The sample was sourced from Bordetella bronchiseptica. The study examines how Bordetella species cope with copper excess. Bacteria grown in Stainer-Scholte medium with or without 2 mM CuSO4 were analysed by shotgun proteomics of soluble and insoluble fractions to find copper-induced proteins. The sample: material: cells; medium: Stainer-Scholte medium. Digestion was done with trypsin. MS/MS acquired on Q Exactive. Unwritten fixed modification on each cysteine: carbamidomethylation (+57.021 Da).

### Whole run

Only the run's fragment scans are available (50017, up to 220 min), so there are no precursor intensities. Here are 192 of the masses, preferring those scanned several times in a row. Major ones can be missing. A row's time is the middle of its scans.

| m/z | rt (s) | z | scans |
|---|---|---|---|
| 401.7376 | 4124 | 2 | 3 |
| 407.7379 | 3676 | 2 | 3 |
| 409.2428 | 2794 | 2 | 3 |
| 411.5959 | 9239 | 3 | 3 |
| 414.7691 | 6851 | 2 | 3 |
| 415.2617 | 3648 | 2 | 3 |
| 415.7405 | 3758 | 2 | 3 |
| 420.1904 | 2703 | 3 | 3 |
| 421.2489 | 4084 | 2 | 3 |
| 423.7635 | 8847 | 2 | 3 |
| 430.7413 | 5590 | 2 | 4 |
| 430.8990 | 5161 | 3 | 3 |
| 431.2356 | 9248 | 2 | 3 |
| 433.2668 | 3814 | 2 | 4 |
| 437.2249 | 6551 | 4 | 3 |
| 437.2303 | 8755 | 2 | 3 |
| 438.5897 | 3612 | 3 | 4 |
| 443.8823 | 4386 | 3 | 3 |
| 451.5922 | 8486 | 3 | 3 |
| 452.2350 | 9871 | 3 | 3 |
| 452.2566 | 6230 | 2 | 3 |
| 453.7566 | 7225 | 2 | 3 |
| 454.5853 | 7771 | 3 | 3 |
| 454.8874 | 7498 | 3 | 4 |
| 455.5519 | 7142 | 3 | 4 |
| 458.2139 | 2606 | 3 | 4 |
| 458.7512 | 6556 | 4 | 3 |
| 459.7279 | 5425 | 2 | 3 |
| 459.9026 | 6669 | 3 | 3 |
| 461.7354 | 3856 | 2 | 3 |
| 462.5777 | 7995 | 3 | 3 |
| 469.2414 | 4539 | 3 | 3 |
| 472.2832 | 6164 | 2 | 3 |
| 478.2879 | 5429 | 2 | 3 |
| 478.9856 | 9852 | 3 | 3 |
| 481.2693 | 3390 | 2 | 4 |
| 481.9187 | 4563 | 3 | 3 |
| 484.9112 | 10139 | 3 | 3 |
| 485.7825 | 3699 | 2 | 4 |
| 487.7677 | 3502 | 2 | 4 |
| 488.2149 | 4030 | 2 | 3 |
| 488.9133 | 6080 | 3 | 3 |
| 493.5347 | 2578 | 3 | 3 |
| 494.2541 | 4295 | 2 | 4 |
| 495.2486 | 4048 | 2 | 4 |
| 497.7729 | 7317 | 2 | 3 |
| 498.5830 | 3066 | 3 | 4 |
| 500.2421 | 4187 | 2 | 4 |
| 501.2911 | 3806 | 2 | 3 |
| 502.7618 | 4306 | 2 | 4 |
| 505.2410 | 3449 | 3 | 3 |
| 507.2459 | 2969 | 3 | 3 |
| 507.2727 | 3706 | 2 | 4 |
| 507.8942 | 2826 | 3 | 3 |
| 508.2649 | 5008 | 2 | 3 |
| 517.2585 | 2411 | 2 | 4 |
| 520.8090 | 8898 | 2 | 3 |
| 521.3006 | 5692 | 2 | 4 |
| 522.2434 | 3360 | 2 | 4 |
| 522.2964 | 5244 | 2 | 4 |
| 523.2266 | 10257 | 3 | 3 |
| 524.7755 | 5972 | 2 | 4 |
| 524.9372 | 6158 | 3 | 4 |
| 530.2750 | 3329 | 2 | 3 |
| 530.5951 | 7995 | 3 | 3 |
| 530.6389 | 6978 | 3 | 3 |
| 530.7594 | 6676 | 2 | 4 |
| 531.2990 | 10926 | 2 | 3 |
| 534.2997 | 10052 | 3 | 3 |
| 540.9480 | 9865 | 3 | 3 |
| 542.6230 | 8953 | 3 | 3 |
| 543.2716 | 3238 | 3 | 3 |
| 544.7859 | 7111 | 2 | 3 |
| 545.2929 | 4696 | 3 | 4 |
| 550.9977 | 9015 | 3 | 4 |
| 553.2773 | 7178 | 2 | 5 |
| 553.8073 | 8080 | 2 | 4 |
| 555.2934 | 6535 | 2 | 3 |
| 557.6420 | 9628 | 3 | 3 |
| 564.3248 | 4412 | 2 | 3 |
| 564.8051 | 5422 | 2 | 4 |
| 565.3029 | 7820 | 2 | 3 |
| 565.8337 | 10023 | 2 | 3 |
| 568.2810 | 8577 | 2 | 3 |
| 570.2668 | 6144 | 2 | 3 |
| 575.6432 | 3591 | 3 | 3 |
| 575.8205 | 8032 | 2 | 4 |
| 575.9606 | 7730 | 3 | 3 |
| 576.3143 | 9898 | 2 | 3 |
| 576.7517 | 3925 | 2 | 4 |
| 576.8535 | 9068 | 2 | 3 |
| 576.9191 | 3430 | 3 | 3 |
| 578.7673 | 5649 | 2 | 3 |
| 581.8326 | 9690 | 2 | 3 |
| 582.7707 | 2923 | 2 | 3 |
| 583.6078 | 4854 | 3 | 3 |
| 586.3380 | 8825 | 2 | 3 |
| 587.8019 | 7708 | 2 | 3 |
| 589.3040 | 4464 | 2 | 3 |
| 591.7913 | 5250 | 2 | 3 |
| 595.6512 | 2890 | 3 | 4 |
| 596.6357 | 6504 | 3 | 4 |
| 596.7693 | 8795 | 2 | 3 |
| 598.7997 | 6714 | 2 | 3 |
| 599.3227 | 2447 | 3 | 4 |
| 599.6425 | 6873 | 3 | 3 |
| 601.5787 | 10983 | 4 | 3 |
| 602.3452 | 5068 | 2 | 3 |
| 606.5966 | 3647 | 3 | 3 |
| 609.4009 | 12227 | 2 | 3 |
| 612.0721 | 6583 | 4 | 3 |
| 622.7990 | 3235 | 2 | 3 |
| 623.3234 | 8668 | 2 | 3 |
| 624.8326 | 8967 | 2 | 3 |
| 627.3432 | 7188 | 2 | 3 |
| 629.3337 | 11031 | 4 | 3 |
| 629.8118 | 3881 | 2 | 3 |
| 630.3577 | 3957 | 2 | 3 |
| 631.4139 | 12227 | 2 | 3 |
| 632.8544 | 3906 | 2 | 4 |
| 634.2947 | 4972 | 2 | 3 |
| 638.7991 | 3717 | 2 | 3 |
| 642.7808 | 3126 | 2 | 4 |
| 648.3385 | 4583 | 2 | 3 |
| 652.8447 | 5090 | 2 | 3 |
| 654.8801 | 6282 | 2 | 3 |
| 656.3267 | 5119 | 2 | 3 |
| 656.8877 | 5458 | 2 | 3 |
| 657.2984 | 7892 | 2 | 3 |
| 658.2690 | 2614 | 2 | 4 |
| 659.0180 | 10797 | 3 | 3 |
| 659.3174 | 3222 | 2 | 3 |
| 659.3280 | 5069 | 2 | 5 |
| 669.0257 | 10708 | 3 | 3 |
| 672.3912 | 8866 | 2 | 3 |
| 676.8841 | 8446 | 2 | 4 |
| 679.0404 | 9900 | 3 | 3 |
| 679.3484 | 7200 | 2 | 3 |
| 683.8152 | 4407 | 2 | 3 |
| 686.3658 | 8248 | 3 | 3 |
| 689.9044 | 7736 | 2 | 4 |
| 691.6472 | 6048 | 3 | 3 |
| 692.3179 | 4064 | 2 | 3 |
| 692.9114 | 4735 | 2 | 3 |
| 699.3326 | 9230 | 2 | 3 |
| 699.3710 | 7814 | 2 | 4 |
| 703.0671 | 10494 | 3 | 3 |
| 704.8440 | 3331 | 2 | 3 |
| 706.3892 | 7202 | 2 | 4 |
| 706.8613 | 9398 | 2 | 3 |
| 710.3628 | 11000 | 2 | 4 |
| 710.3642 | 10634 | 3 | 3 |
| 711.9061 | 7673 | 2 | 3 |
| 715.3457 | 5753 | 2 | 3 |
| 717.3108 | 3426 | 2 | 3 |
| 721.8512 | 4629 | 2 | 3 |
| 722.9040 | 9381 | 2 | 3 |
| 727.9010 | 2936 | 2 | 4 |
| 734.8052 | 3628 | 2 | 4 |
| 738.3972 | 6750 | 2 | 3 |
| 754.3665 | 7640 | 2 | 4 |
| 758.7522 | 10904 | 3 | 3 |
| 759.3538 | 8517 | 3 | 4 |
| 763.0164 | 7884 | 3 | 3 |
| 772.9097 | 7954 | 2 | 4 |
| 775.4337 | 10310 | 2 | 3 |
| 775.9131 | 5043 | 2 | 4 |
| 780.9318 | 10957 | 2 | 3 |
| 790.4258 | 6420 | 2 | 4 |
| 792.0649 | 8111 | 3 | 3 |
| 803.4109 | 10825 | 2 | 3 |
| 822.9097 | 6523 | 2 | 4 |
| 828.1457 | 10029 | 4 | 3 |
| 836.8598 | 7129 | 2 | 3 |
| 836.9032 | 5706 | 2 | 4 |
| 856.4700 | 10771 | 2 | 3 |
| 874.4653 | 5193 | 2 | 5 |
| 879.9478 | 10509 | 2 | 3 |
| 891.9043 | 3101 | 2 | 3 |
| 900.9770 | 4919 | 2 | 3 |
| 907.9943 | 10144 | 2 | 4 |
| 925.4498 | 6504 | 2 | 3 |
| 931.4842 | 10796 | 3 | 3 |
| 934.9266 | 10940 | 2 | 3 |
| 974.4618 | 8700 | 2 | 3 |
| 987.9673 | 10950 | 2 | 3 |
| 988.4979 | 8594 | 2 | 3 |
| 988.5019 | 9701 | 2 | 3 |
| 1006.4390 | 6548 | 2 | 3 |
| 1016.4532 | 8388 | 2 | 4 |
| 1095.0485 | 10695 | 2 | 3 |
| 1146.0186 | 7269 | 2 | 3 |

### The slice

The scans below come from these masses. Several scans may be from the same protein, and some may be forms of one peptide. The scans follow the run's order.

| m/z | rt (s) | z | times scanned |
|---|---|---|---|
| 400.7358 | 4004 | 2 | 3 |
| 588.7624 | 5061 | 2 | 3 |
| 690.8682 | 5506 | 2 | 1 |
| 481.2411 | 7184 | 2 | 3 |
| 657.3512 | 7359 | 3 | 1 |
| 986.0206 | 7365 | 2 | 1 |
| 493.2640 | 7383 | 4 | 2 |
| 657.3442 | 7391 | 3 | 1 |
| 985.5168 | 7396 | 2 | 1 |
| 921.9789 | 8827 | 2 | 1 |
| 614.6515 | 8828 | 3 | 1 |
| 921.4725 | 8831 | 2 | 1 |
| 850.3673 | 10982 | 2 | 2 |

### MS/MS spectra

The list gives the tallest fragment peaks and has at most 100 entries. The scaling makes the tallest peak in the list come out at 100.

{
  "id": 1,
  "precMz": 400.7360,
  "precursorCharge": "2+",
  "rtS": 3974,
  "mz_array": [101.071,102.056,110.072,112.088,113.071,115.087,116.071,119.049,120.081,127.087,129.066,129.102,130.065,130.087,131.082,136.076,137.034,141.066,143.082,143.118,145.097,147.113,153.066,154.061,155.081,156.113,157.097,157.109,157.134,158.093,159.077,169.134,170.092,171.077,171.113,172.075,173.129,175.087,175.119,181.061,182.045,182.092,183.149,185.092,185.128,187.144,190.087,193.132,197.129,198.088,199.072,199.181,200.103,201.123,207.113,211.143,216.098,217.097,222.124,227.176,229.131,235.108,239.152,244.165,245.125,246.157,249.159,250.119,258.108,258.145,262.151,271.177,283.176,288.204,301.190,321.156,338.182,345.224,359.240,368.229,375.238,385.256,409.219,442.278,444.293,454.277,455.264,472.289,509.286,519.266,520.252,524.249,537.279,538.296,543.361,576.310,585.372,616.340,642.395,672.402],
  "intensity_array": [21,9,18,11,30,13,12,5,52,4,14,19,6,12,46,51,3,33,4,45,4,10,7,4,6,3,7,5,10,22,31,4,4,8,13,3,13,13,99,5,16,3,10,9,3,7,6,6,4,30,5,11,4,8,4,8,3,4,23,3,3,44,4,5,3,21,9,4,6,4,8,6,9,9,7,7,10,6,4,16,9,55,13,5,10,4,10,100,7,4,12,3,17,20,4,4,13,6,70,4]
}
Interpreted peaks: 112.088 is imm(R-NH3), 131.082 is a2, 141.066 is b2-H2O, 157.109 is y1-H2O, 158.093 is y1-NH3, 159.077 is b2, 175.119 is y1, 198.088 is b3-H2O, 216.098 is b3, 258.145 is int GIS, 271.177 is y2-NH3, 288.204 is y2, 368.229 is y3-NH3, 385.256 is y3, 454.277 is y4-H2O, 455.264 is y4-NH3, 472.289 is y4, 585.372 is y5, 642.395 is y6
Matches: {"GTGISPLR": "95%"}

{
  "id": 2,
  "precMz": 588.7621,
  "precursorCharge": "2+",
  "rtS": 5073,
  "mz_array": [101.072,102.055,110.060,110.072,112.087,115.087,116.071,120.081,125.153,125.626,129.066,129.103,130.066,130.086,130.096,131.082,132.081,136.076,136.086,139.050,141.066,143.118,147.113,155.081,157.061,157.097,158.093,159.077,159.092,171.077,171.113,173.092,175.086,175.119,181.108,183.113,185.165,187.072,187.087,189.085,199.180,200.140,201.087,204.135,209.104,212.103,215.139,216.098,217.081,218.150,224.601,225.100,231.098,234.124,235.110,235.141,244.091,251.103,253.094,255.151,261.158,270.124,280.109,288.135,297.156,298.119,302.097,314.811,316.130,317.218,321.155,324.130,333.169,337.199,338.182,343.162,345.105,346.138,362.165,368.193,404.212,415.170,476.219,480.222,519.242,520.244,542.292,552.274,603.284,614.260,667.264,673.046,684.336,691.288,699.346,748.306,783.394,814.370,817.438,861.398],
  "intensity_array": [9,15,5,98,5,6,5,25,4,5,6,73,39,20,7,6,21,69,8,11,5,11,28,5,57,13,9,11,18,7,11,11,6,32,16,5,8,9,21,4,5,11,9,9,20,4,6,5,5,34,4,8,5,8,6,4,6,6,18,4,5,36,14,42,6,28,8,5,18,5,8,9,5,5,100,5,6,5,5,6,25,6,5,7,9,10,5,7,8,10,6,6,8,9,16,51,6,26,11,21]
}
Interpreted peaks: 102.055 is a1, 129.103 is y1-H2O, 130.086 is y1-NH3, 147.113 is y1, 159.092 is imm(W), 200.140 is y2-H2O, 218.150 is y2, 288.135 is a2, 298.119 is b2-H2O, 302.097 is int DGE, 316.130 is b2, 343.162 is int LGGD, 345.105 is int GGDD, 404.212 is y4, 519.242 is y5, 691.288 is y7, 748.306 is y8, 861.398 is y9
Matches: {"EWLGGDDGEAK": "99%"}

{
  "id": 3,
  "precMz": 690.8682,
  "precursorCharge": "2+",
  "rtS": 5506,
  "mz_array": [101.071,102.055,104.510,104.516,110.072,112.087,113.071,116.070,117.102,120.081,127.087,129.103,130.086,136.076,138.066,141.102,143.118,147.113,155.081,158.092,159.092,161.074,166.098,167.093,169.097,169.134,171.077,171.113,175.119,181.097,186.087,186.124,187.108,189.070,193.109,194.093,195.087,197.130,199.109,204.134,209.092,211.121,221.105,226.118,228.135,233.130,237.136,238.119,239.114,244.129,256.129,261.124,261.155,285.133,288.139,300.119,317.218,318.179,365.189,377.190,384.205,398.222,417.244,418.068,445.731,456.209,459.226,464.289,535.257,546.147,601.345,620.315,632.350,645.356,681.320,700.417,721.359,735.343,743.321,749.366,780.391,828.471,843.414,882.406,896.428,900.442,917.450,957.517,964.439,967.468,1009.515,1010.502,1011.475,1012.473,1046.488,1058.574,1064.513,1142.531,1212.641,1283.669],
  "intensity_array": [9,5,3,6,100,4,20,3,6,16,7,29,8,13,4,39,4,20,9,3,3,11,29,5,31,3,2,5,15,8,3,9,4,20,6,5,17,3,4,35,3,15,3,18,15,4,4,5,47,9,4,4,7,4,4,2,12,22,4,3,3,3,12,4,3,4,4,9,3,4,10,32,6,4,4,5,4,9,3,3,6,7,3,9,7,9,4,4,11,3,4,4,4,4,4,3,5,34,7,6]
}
Interpreted peaks: 101.071 is imm(Q), 102.055 is imm(E), 110.072 is imm(H), 120.081 is imm(F), 129.103 is y1-H2O, 130.086 is y1-NH3, 141.102 is a2, 147.113 is y1, 169.097 is b2, 186.124 is y2-H2O, 187.108 is y2-NH3, 204.134 is y2, 226.118 is b3, 238.119 is int GPT-H2O, 256.129 is int GPT, 317.218 is y3, 318.179 is int FIG, 384.205 is int VHF, 398.222 is int HFI, 456.209 is int PTEQ, 459.226 is b9²⁺, 464.289 is y4, 535.257 is b6-H2O, 601.345 is y5, 681.320 is b7, 700.417 is y6, 780.391 is b8, 828.471 is y7, 917.450 is b9, 957.517 is y8, 1058.574 is y9, 1064.513 is b10, 1212.641 is y11, 1283.669 is y12
Matches: {"PAGPTEQVHFIGK": "99%"}

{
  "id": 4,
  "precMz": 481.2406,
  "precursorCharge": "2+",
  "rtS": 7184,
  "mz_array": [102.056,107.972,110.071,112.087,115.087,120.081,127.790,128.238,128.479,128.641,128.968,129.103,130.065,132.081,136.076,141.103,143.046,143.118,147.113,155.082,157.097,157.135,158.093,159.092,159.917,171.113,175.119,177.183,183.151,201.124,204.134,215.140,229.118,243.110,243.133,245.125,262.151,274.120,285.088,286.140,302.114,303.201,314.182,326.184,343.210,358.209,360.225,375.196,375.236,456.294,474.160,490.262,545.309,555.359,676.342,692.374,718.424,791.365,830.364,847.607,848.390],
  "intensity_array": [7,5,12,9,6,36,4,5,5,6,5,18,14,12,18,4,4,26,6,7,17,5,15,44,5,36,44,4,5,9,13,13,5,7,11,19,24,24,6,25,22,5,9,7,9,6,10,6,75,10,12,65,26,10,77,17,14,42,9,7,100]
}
Interpreted peaks: 112.087 is imm(R-NH3), 143.118 is a2, 158.093 is y1-NH3, 159.092 is imm(W), 171.113 is b2, 175.119 is y1, 201.124 is int IS, 229.118 is int DI, 245.125 is y2-NH3, 262.151 is y2, 274.120 is int DW-CO, 286.140 is b3, 302.114 is int DW, 358.209 is y3-NH3, 375.236 is y3, 474.160 is int GDWD, 490.262 is y4, 676.342 is y5, 791.365 is y6, 848.390 is y7
Matches: {"LGDWDISR": "99%"}
Further peaks fit a co-eluting peptide: VGLFGGAGVGK [z=2] - 147.113 is y1, 157.097 is b2, 204.134 is y2, 303.201 is y3, 360.225 is y4, 545.309 is y7, 692.374 is y8

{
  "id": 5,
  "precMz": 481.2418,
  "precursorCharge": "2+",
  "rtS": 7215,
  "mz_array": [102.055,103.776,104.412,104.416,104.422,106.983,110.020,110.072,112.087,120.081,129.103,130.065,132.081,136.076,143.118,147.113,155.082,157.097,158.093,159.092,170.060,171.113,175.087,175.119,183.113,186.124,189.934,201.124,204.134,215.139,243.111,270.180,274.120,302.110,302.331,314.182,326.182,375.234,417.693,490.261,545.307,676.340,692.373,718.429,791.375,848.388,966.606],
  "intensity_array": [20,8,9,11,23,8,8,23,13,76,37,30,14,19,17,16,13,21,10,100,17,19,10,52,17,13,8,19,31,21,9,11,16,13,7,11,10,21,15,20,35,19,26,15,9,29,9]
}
Same precursor as scan 4. The peaks in common include scan 4's b2, y1, y3, y4, y5, y6 and y7.
Interpreted peaks: 112.087 is imm(R-NH3), 143.118 is a2, 158.093 is y1-NH3, 159.092 is imm(W), 171.113 is b2, 175.119 is y1, 375.234 is y3, 490.261 is y4, 676.340 is y5, 791.375 is y6, 848.388 is y7
Matches: {"LGDWDISR": "99%"}

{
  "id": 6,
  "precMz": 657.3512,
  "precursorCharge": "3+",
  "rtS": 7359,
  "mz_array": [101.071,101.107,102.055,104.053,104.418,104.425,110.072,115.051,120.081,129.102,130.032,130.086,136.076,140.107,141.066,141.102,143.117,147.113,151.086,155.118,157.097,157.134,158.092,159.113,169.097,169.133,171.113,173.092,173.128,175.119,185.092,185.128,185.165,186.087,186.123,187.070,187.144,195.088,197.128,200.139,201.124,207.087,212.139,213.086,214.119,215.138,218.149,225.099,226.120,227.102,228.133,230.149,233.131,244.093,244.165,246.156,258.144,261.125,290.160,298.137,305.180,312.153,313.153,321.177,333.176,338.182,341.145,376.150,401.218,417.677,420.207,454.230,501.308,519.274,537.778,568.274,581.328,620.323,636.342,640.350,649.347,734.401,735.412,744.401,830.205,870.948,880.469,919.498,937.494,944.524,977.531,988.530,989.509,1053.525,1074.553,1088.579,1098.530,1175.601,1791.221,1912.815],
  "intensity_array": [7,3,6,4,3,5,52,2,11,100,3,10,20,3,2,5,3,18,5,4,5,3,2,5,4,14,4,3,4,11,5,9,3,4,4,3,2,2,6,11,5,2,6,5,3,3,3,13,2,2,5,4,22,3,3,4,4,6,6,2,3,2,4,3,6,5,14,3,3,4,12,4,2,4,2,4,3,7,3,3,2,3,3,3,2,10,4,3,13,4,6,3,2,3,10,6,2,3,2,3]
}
Interpreted peaks: 101.071 is imm(Q), 101.107 is a1, 102.055 is imm(E), 110.072 is imm(H), 120.081 is imm(F), 129.102 is y1-H2O, 130.086 is y1-NH3, 147.113 is y1, 212.139 is b2-H2O, 230.149 is b2, 258.144 is y2-H2O, 333.176 is y3, 341.145 is int PDQ, 420.207 is y4, 454.230 is int PDQL, 519.274 is y5, 537.778 is y10²⁺, 568.274 is int PDQLN, 620.323 is y6, 870.948 is y16²⁺, 880.469 is y8, 937.494 is y9, 1074.553 is y10
Matches: {"KTPDQLNVHGFITVSGEK": "99%"}

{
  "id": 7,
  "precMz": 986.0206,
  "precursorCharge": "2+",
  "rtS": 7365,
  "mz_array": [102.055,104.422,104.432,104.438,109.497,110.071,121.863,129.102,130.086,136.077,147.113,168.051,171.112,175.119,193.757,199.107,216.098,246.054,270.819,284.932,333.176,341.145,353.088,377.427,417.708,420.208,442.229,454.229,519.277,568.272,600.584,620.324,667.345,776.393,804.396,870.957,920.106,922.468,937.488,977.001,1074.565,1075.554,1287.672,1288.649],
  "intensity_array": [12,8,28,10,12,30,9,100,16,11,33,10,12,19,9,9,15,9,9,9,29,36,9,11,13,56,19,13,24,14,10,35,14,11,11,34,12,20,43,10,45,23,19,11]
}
Interpreted peaks: 102.055 is imm(E), 110.071 is imm(H), 129.102 is y1-H2O, 130.086 is y1-NH3, 147.113 is y1, 171.112 is int TP-CO, 199.107 is int TP, 333.176 is y3, 341.145 is int PDQ, 420.208 is y4, 442.229 is b4, 454.229 is int PDQL, 519.277 is y5, 568.272 is int PDQLN, 620.324 is y6, 667.345 is b12-NH3²⁺, 870.957 is y16²⁺, 937.488 is y9, 977.001 is parent-NH3²⁺, 1074.565 is y10, 1287.672 is y12
Matches: {"KTPDQLNVHGFITVSGEK via the M+1 peak": "99%"}

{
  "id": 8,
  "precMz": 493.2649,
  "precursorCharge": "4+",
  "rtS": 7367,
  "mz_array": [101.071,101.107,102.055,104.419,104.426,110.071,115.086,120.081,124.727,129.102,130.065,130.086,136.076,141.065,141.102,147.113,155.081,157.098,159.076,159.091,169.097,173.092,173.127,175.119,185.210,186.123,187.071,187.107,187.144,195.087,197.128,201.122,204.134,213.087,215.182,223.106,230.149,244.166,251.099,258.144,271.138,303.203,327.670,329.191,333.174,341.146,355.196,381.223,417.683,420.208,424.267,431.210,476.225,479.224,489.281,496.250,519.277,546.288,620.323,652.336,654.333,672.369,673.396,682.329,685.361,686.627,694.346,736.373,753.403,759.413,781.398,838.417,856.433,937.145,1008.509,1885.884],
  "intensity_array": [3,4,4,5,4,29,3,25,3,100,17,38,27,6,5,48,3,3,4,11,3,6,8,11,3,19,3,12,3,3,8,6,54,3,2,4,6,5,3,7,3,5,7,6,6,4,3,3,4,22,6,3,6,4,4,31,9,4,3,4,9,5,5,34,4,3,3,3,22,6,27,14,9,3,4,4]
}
Same neutral mass as scan 6, in a different charge state and at about the same time. Shared peaks include that scan's b2, y1, y3, y4, y5 and y6.
Interpreted peaks: 101.071 is imm(Q), 101.107 is a1, 102.055 is imm(E), 110.071 is imm(H), 120.081 is imm(F), 129.102 is y1-H2O, 130.086 is y1-NH3, 147.113 is y1, 230.149 is b2, 258.144 is y2-H2O, 333.174 is y3, 341.146 is int PDQ, 420.208 is y4, 519.277 is y5, 620.323 is y6
Matches: {"KTPDQLNVHGFITVSGEK": "90%"}

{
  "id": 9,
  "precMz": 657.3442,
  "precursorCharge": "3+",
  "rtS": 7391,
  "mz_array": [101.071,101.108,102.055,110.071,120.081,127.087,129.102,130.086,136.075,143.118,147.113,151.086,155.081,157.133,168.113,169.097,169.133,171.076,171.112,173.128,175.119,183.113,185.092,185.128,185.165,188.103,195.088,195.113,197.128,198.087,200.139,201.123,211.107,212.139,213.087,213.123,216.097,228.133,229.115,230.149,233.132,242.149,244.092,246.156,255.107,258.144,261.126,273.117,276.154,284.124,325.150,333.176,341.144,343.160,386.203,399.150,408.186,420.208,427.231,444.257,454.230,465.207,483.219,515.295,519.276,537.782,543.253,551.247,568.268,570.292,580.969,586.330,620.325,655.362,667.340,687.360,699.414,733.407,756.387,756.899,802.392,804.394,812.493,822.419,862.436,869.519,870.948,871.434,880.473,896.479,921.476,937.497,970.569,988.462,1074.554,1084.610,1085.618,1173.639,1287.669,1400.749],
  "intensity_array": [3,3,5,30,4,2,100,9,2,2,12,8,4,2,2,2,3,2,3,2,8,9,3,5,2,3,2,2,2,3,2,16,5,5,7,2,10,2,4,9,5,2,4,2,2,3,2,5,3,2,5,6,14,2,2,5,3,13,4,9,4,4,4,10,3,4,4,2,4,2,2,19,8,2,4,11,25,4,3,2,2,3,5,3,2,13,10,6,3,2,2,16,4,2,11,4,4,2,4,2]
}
Same neutral mass as scan 8, at another charge and at about the same time. The peaks in common include that scan's b2, y1, y3, y4, y5 and y6.
Interpreted peaks: 101.071 is imm(Q), 101.108 is a1, 102.055 is imm(E), 110.071 is imm(H), 120.081 is imm(F), 129.102 is y1-H2O, 130.086 is y1-NH3, 147.113 is y1, 212.139 is b2-H2O, 213.123 is b2-NH3, 230.149 is b2, 258.144 is y2-H2O, 276.154 is y2, 333.176 is y3, 341.144 is int PDQ, 420.208 is y4, 454.230 is int PDQL, 519.276 is y5, 537.782 is y10²⁺, 568.268 is int PDQLN, 570.292 is b5, 580.969 is y16³⁺, 620.325 is y6, 667.340 is int PDQLNV, 733.407 is y7, 822.419 is y15²⁺, 862.436 is y16-NH3²⁺, 870.948 is y16²⁺, 880.473 is y8, 896.479 is b8, 921.476 is y17²⁺, 937.497 is y9, 1074.554 is y10, 1287.669 is y12, 1400.749 is y13
Matches: {"KTPDQLNVHGFITVSGEK": "90%"}
Further peaks fit a co-eluting peptide: EVNTGILAAPTAR [z=2] - 175.119 is y1, 246.156 is y2, 343.160 is b3, 444.257 is y4, 515.295 is y5, 586.330 is y6, 699.414 is y7, 812.493 is y8, 869.519 is y9, 970.569 is y10, 1084.610 is y11

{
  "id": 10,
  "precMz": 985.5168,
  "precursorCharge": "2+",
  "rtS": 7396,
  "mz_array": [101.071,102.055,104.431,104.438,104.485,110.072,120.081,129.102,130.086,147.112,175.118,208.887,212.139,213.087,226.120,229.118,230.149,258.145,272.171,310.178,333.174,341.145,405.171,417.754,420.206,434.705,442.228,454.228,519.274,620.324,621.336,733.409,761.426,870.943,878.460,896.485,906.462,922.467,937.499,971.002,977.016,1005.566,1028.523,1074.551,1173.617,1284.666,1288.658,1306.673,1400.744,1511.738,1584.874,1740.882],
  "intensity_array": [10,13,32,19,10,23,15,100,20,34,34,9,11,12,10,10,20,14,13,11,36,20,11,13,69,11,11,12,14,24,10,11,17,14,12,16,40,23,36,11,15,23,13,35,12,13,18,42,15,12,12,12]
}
The same neutral mass as scan 9, in a different charge state and at about the same time. The peaks in common include scan 9's y4, y5, y6, y7, y9, y10, y13 and y16²⁺.
Interpreted peaks: 101.071 is imm(Q), 102.055 is imm(E), 110.072 is imm(H), 120.081 is imm(F), 129.102 is y1-H2O, 130.086 is y1-NH3, 147.112 is y1, 212.139 is b2-H2O, 213.087 is int PD, 230.149 is b2, 258.145 is y2-H2O, 310.178 is b3-NH3, 333.174 is y3, 341.145 is int PDQ, 420.206 is y4, 442.228 is b4, 454.228 is int PDQL, 519.274 is y5, 620.324 is y6, 733.409 is y7, 870.943 is y16²⁺, 878.460 is b8-H2O, 896.485 is b8, 937.499 is y9, 977.016 is parent-NH3²⁺, 1074.551 is y10, 1173.617 is y11, 1400.744 is y13, 1740.882 is y16
Matches: {"KTPDQLNVHGFITVSGEK": "99%"}

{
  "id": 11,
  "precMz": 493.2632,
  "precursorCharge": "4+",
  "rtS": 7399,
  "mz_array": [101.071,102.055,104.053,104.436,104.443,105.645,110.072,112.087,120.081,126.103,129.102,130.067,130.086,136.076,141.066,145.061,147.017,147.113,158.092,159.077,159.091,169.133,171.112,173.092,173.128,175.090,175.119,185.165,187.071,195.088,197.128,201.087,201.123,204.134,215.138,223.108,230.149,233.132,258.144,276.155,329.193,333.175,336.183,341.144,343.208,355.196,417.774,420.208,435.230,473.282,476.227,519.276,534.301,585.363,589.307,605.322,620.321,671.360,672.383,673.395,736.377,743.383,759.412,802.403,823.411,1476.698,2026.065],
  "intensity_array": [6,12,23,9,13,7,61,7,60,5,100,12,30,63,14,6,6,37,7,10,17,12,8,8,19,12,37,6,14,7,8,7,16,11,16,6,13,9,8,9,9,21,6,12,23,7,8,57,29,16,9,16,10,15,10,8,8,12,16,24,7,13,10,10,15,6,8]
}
The same neutral mass as scan 10, at another charge and at about the same time. The peaks in common include that scan's b2, y1, y3, y4, y5 and y6.
Interpreted peaks: 101.071 is imm(Q), 102.055 is imm(E), 110.072 is imm(H), 120.081 is imm(F), 129.102 is y1-H2O, 130.067 is y2-NH3²⁺, 130.086 is y1-NH3, 147.113 is y1, 230.149 is b2, 258.144 is y2-H2O, 276.155 is y2, 333.175 is y3, 341.144 is int PDQ, 420.208 is y4, 519.276 is y5, 620.321 is y6
Matches: {"KTPDQLNVHGFITVSGEK": "90%"}
Further peaks fit a co-eluting peptide: MASGTDLMHVPYR [z=3] - 175.119 is y1, 435.230 is y3, 534.301 is y4, 671.360 is y5, 802.403 is y6

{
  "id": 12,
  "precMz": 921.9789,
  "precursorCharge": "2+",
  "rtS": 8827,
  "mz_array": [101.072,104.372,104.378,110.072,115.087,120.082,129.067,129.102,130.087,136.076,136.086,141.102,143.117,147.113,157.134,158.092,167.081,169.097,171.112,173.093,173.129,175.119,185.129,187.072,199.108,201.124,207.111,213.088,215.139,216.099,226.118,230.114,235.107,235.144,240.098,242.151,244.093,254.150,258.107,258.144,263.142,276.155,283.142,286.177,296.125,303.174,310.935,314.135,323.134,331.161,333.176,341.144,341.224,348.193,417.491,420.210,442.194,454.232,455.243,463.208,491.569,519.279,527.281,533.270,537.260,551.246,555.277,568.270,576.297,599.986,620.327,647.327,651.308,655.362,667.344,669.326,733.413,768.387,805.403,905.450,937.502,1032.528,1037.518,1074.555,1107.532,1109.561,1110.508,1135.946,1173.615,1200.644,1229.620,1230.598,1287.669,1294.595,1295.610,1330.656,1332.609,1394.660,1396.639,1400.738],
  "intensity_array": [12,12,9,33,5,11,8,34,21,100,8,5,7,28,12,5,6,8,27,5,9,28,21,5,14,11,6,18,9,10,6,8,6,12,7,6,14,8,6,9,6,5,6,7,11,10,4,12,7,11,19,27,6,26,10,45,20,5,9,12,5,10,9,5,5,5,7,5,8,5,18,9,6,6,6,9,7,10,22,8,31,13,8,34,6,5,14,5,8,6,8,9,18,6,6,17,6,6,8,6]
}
Interpreted peaks: 101.072 is imm(Q), 110.072 is imm(H), 120.082 is imm(F), 129.102 is y1-H2O, 130.087 is y1-NH3, 147.113 is y1, 171.112 is a2, 199.108 is b2, 258.144 is y2-H2O, 276.155 is y2, 296.125 is b3-H2O, 314.135 is b3, 333.176 is y3, 341.144 is int PDQ, 420.210 is y4, 442.194 is b4, 454.232 is int PDQL, 455.243 is int HGFI, 519.279 is y5, 527.281 is a5, 537.260 is b5-H2O, 555.277 is b5, 568.270 is int PDQLN, 620.327 is y6, 651.308 is b6-H2O, 667.344 is int PDQLNV, 669.326 is b6, 733.413 is y7, 768.387 is b7, 905.450 is b8, 937.502 is y9, 1074.555 is y10, 1173.615 is y11, 1287.669 is y12, 1400.738 is y13
Matches: {"TPDQLNVHGFITVSGEK via the M+1 peak": "99%"}

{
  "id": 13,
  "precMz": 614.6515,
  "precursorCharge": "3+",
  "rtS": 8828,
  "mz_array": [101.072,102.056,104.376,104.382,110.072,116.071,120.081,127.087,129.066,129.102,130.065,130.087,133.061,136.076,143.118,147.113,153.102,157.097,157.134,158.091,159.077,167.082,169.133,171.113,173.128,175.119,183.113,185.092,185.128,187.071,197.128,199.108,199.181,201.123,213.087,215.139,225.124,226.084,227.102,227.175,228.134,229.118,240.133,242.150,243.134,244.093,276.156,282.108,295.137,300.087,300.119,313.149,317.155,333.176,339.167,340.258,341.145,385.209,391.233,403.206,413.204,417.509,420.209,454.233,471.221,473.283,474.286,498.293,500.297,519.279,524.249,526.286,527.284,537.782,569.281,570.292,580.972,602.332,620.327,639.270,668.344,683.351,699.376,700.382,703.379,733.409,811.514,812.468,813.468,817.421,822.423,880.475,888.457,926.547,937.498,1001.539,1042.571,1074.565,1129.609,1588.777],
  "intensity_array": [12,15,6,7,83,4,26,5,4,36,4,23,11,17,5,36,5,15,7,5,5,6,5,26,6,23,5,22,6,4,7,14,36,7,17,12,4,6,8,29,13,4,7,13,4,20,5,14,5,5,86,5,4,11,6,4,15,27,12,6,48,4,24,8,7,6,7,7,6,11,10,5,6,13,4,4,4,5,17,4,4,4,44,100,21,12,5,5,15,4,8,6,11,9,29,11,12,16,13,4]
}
Relative to scan 9, this peptide measures about 128.08 Da lighter. Recurring here: scan 9's y6, y7, y8, y9, y10, y10²⁺, y15²⁺ and y16³⁺.
Interpreted peaks: 101.072 is imm(Q), 102.056 is imm(E), 110.072 is imm(H), 120.081 is imm(F), 129.102 is y1-H2O, 130.087 is y1-NH3, 147.113 is y1, 171.113 is a2, 199.108 is b2, 276.156 is y2, 333.176 is y3, 341.145 is int PDQ, 420.209 is y4, 454.233 is int PDQL, 471.221 is int DQLN, 519.279 is y5, 537.782 is y10²⁺, 580.972 is y16³⁺, 620.327 is y6, 733.409 is y7, 822.423 is y15²⁺, 880.475 is y8, 937.498 is y9, 1074.565 is y10
Matches: {"TPDQLNVHGFITVSGEK": "99%"}

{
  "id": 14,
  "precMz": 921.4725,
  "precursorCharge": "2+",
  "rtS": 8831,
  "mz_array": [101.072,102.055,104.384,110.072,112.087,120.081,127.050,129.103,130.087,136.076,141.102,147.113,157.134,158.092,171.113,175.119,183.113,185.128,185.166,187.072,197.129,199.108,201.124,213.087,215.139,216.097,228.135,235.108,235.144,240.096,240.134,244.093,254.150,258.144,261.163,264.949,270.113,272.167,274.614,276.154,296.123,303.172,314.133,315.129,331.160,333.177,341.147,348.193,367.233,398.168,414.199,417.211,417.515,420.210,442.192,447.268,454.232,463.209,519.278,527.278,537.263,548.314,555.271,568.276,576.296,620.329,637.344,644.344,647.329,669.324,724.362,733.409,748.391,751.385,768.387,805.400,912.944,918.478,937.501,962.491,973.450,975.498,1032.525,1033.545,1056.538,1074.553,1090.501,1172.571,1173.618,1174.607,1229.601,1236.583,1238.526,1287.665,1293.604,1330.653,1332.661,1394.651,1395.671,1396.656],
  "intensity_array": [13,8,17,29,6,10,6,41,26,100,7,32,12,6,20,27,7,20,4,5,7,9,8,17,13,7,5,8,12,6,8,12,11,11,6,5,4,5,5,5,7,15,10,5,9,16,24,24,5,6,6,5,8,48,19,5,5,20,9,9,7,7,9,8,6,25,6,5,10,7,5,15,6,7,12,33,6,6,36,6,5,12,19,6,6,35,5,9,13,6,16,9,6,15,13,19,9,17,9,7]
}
The same neutral mass as scan 13, at another charge and at about the same time. The peaks in common include scan 13's y2, y3, y4, y5, y6, y7, y9 and y10.
Interpreted peaks: 101.072 is imm(Q), 102.055 is imm(E), 110.072 is imm(H), 120.081 is imm(F), 129.103 is y1-H2O, 130.087 is y1-NH3, 147.113 is y1, 171.113 is a2, 199.108 is b2, 258.144 is y2-H2O, 276.154 is y2, 296.123 is b3-H2O, 314.133 is b3, 333.177 is y3, 341.147 is int PDQ, 414.199 is a4, 420.210 is y4, 442.192 is b4, 454.232 is int PDQL, 519.278 is y5, 527.278 is a5, 537.263 is b5-H2O, 555.271 is b5, 568.276 is int PDQLN, 620.329 is y6, 644.344 is y12²⁺, 669.324 is b6, 733.409 is y7, 768.387 is b7, 937.501 is y9, 1056.538 is y10-H2O, 1074.553 is y10, 1173.618 is y11, 1287.665 is y12
Matches: {"TPDQLNVHGFITVSGEK": "99%"}

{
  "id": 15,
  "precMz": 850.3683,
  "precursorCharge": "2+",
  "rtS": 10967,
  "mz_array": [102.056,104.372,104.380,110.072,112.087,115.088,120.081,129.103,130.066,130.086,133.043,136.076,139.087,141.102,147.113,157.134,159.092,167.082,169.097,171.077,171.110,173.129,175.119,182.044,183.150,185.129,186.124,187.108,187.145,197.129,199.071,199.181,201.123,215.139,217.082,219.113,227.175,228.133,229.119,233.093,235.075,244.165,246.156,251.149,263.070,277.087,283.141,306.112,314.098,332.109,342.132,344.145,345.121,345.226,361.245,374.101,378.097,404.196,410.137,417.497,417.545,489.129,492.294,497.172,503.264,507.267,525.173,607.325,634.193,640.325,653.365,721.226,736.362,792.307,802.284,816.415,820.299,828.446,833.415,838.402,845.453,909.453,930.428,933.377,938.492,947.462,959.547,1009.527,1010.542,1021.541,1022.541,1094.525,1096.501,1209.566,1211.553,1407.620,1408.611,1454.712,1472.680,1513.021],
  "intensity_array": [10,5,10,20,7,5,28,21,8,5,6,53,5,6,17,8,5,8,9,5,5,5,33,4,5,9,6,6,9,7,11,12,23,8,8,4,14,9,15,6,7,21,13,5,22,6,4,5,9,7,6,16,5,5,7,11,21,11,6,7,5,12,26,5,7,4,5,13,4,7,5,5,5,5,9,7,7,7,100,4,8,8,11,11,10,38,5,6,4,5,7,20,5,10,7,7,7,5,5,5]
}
Interpreted peaks: 102.056 is imm(E), 112.087 is imm(R-NH3), 120.081 is imm(F), 175.119 is y1, 201.123 is a2, 229.119 is b2, 246.156 is y2, 342.132 is int PED, 344.145 is b3, 345.226 is y3, 378.097 is int DM(+15.99)D, 410.137 is int M(+15.99)DF, 492.294 is y4, 607.325 is y5, 736.362 is y6, 833.415 is y7, 930.428 is y8-NH3, 947.462 is y8, 1094.525 is y9, 1209.566 is y10, 1407.620 is y12-CH4SO, 1408.611 is y12-CH4SO M+1
Matches: {"VEDM(+15.99)DFNPEDFVAR": "99%"}

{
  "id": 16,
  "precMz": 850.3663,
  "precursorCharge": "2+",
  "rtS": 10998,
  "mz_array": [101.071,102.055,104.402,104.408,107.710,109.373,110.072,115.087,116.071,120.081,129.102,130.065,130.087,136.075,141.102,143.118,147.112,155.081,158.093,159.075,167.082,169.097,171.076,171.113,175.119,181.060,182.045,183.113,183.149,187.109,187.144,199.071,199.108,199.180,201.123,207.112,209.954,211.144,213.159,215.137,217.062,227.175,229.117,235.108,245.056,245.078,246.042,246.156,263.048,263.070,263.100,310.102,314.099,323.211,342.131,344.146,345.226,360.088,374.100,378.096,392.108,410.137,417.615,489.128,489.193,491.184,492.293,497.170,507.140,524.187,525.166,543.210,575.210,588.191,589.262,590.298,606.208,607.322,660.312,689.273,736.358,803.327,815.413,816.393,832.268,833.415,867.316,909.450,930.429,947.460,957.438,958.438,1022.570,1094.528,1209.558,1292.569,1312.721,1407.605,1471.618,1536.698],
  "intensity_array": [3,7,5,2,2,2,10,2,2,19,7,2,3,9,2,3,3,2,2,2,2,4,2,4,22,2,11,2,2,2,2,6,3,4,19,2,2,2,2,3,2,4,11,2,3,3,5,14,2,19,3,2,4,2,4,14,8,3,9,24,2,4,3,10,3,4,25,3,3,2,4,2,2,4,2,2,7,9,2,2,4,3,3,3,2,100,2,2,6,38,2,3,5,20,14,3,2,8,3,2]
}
The same precursor as scan 15. Shared peaks include that scan's y3, y4, y5, y6, y7, y8, y9 and y10.
Interpreted peaks: 102.055 is imm(E), 120.081 is imm(F), 143.118 is int VA-CO, 158.093 is y1-NH3, 171.113 is int VA, 175.119 is y1, 201.123 is a2, 229.117 is b2, 245.078 is int ED, 246.156 is y2, 263.070 is int DM(+15.99), 342.131 is int PED, 344.146 is b3, 345.226 is y3, 378.096 is int DM(+15.99)D, 410.137 is int M(+15.99)DF, 491.184 is b4, 492.293 is y4, 507.140 is int EDM(+15.99)D, 525.166 is int DM(+15.99)DF, 590.298 is y5-NH3, 606.208 is b5, 607.322 is y5, 736.358 is y6, 815.413 is y7-H2O, 816.393 is y7-NH3, 833.415 is y7, 867.316 is b7, 930.429 is y8-NH3, 947.460 is y8, 1094.528 is y9, 1209.558 is y10, 1471.618 is y12
Matches: {"VEDM(+15.99)DFNPEDFVAR": "99%"}

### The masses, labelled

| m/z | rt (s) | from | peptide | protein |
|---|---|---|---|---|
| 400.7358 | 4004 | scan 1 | GTGISPLR | metG |
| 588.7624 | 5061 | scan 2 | EWLGGDDGEAK | metG |
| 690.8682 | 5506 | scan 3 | PAGPTEQVHFIGK | metG |
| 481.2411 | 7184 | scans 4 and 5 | LGDWDISR | metG |
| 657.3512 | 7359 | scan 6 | KTPDQLNVHGFITVSGEK | metG |
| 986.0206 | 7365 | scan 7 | KTPDQLNVHGFITVSGEK via the M+1 peak | metG |
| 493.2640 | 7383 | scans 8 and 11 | KTPDQLNVHGFITVSGEK | metG |
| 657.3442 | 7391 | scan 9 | KTPDQLNVHGFITVSGEK | metG |
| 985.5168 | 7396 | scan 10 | KTPDQLNVHGFITVSGEK | metG |
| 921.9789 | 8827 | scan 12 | TPDQLNVHGFITVSGEK via the M+1 peak | metG |
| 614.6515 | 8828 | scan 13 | TPDQLNVHGFITVSGEK | metG |
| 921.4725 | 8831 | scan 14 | TPDQLNVHGFITVSGEK | metG |
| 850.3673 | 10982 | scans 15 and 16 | VEDM(+15.99)DFNPEDFVAR | metG |

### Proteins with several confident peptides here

- Scans 1, 2, 3, 4, 5, 6, 7, 8, 9, 10, 11, 12, 13, 14, 15 and 16: 7 peptides of Methionine--tRNA ligase (metG, Q7WP45). These scans cover residues 226-244, 292-304, 324-341, 347-354 and 377-390 of its 692 residues.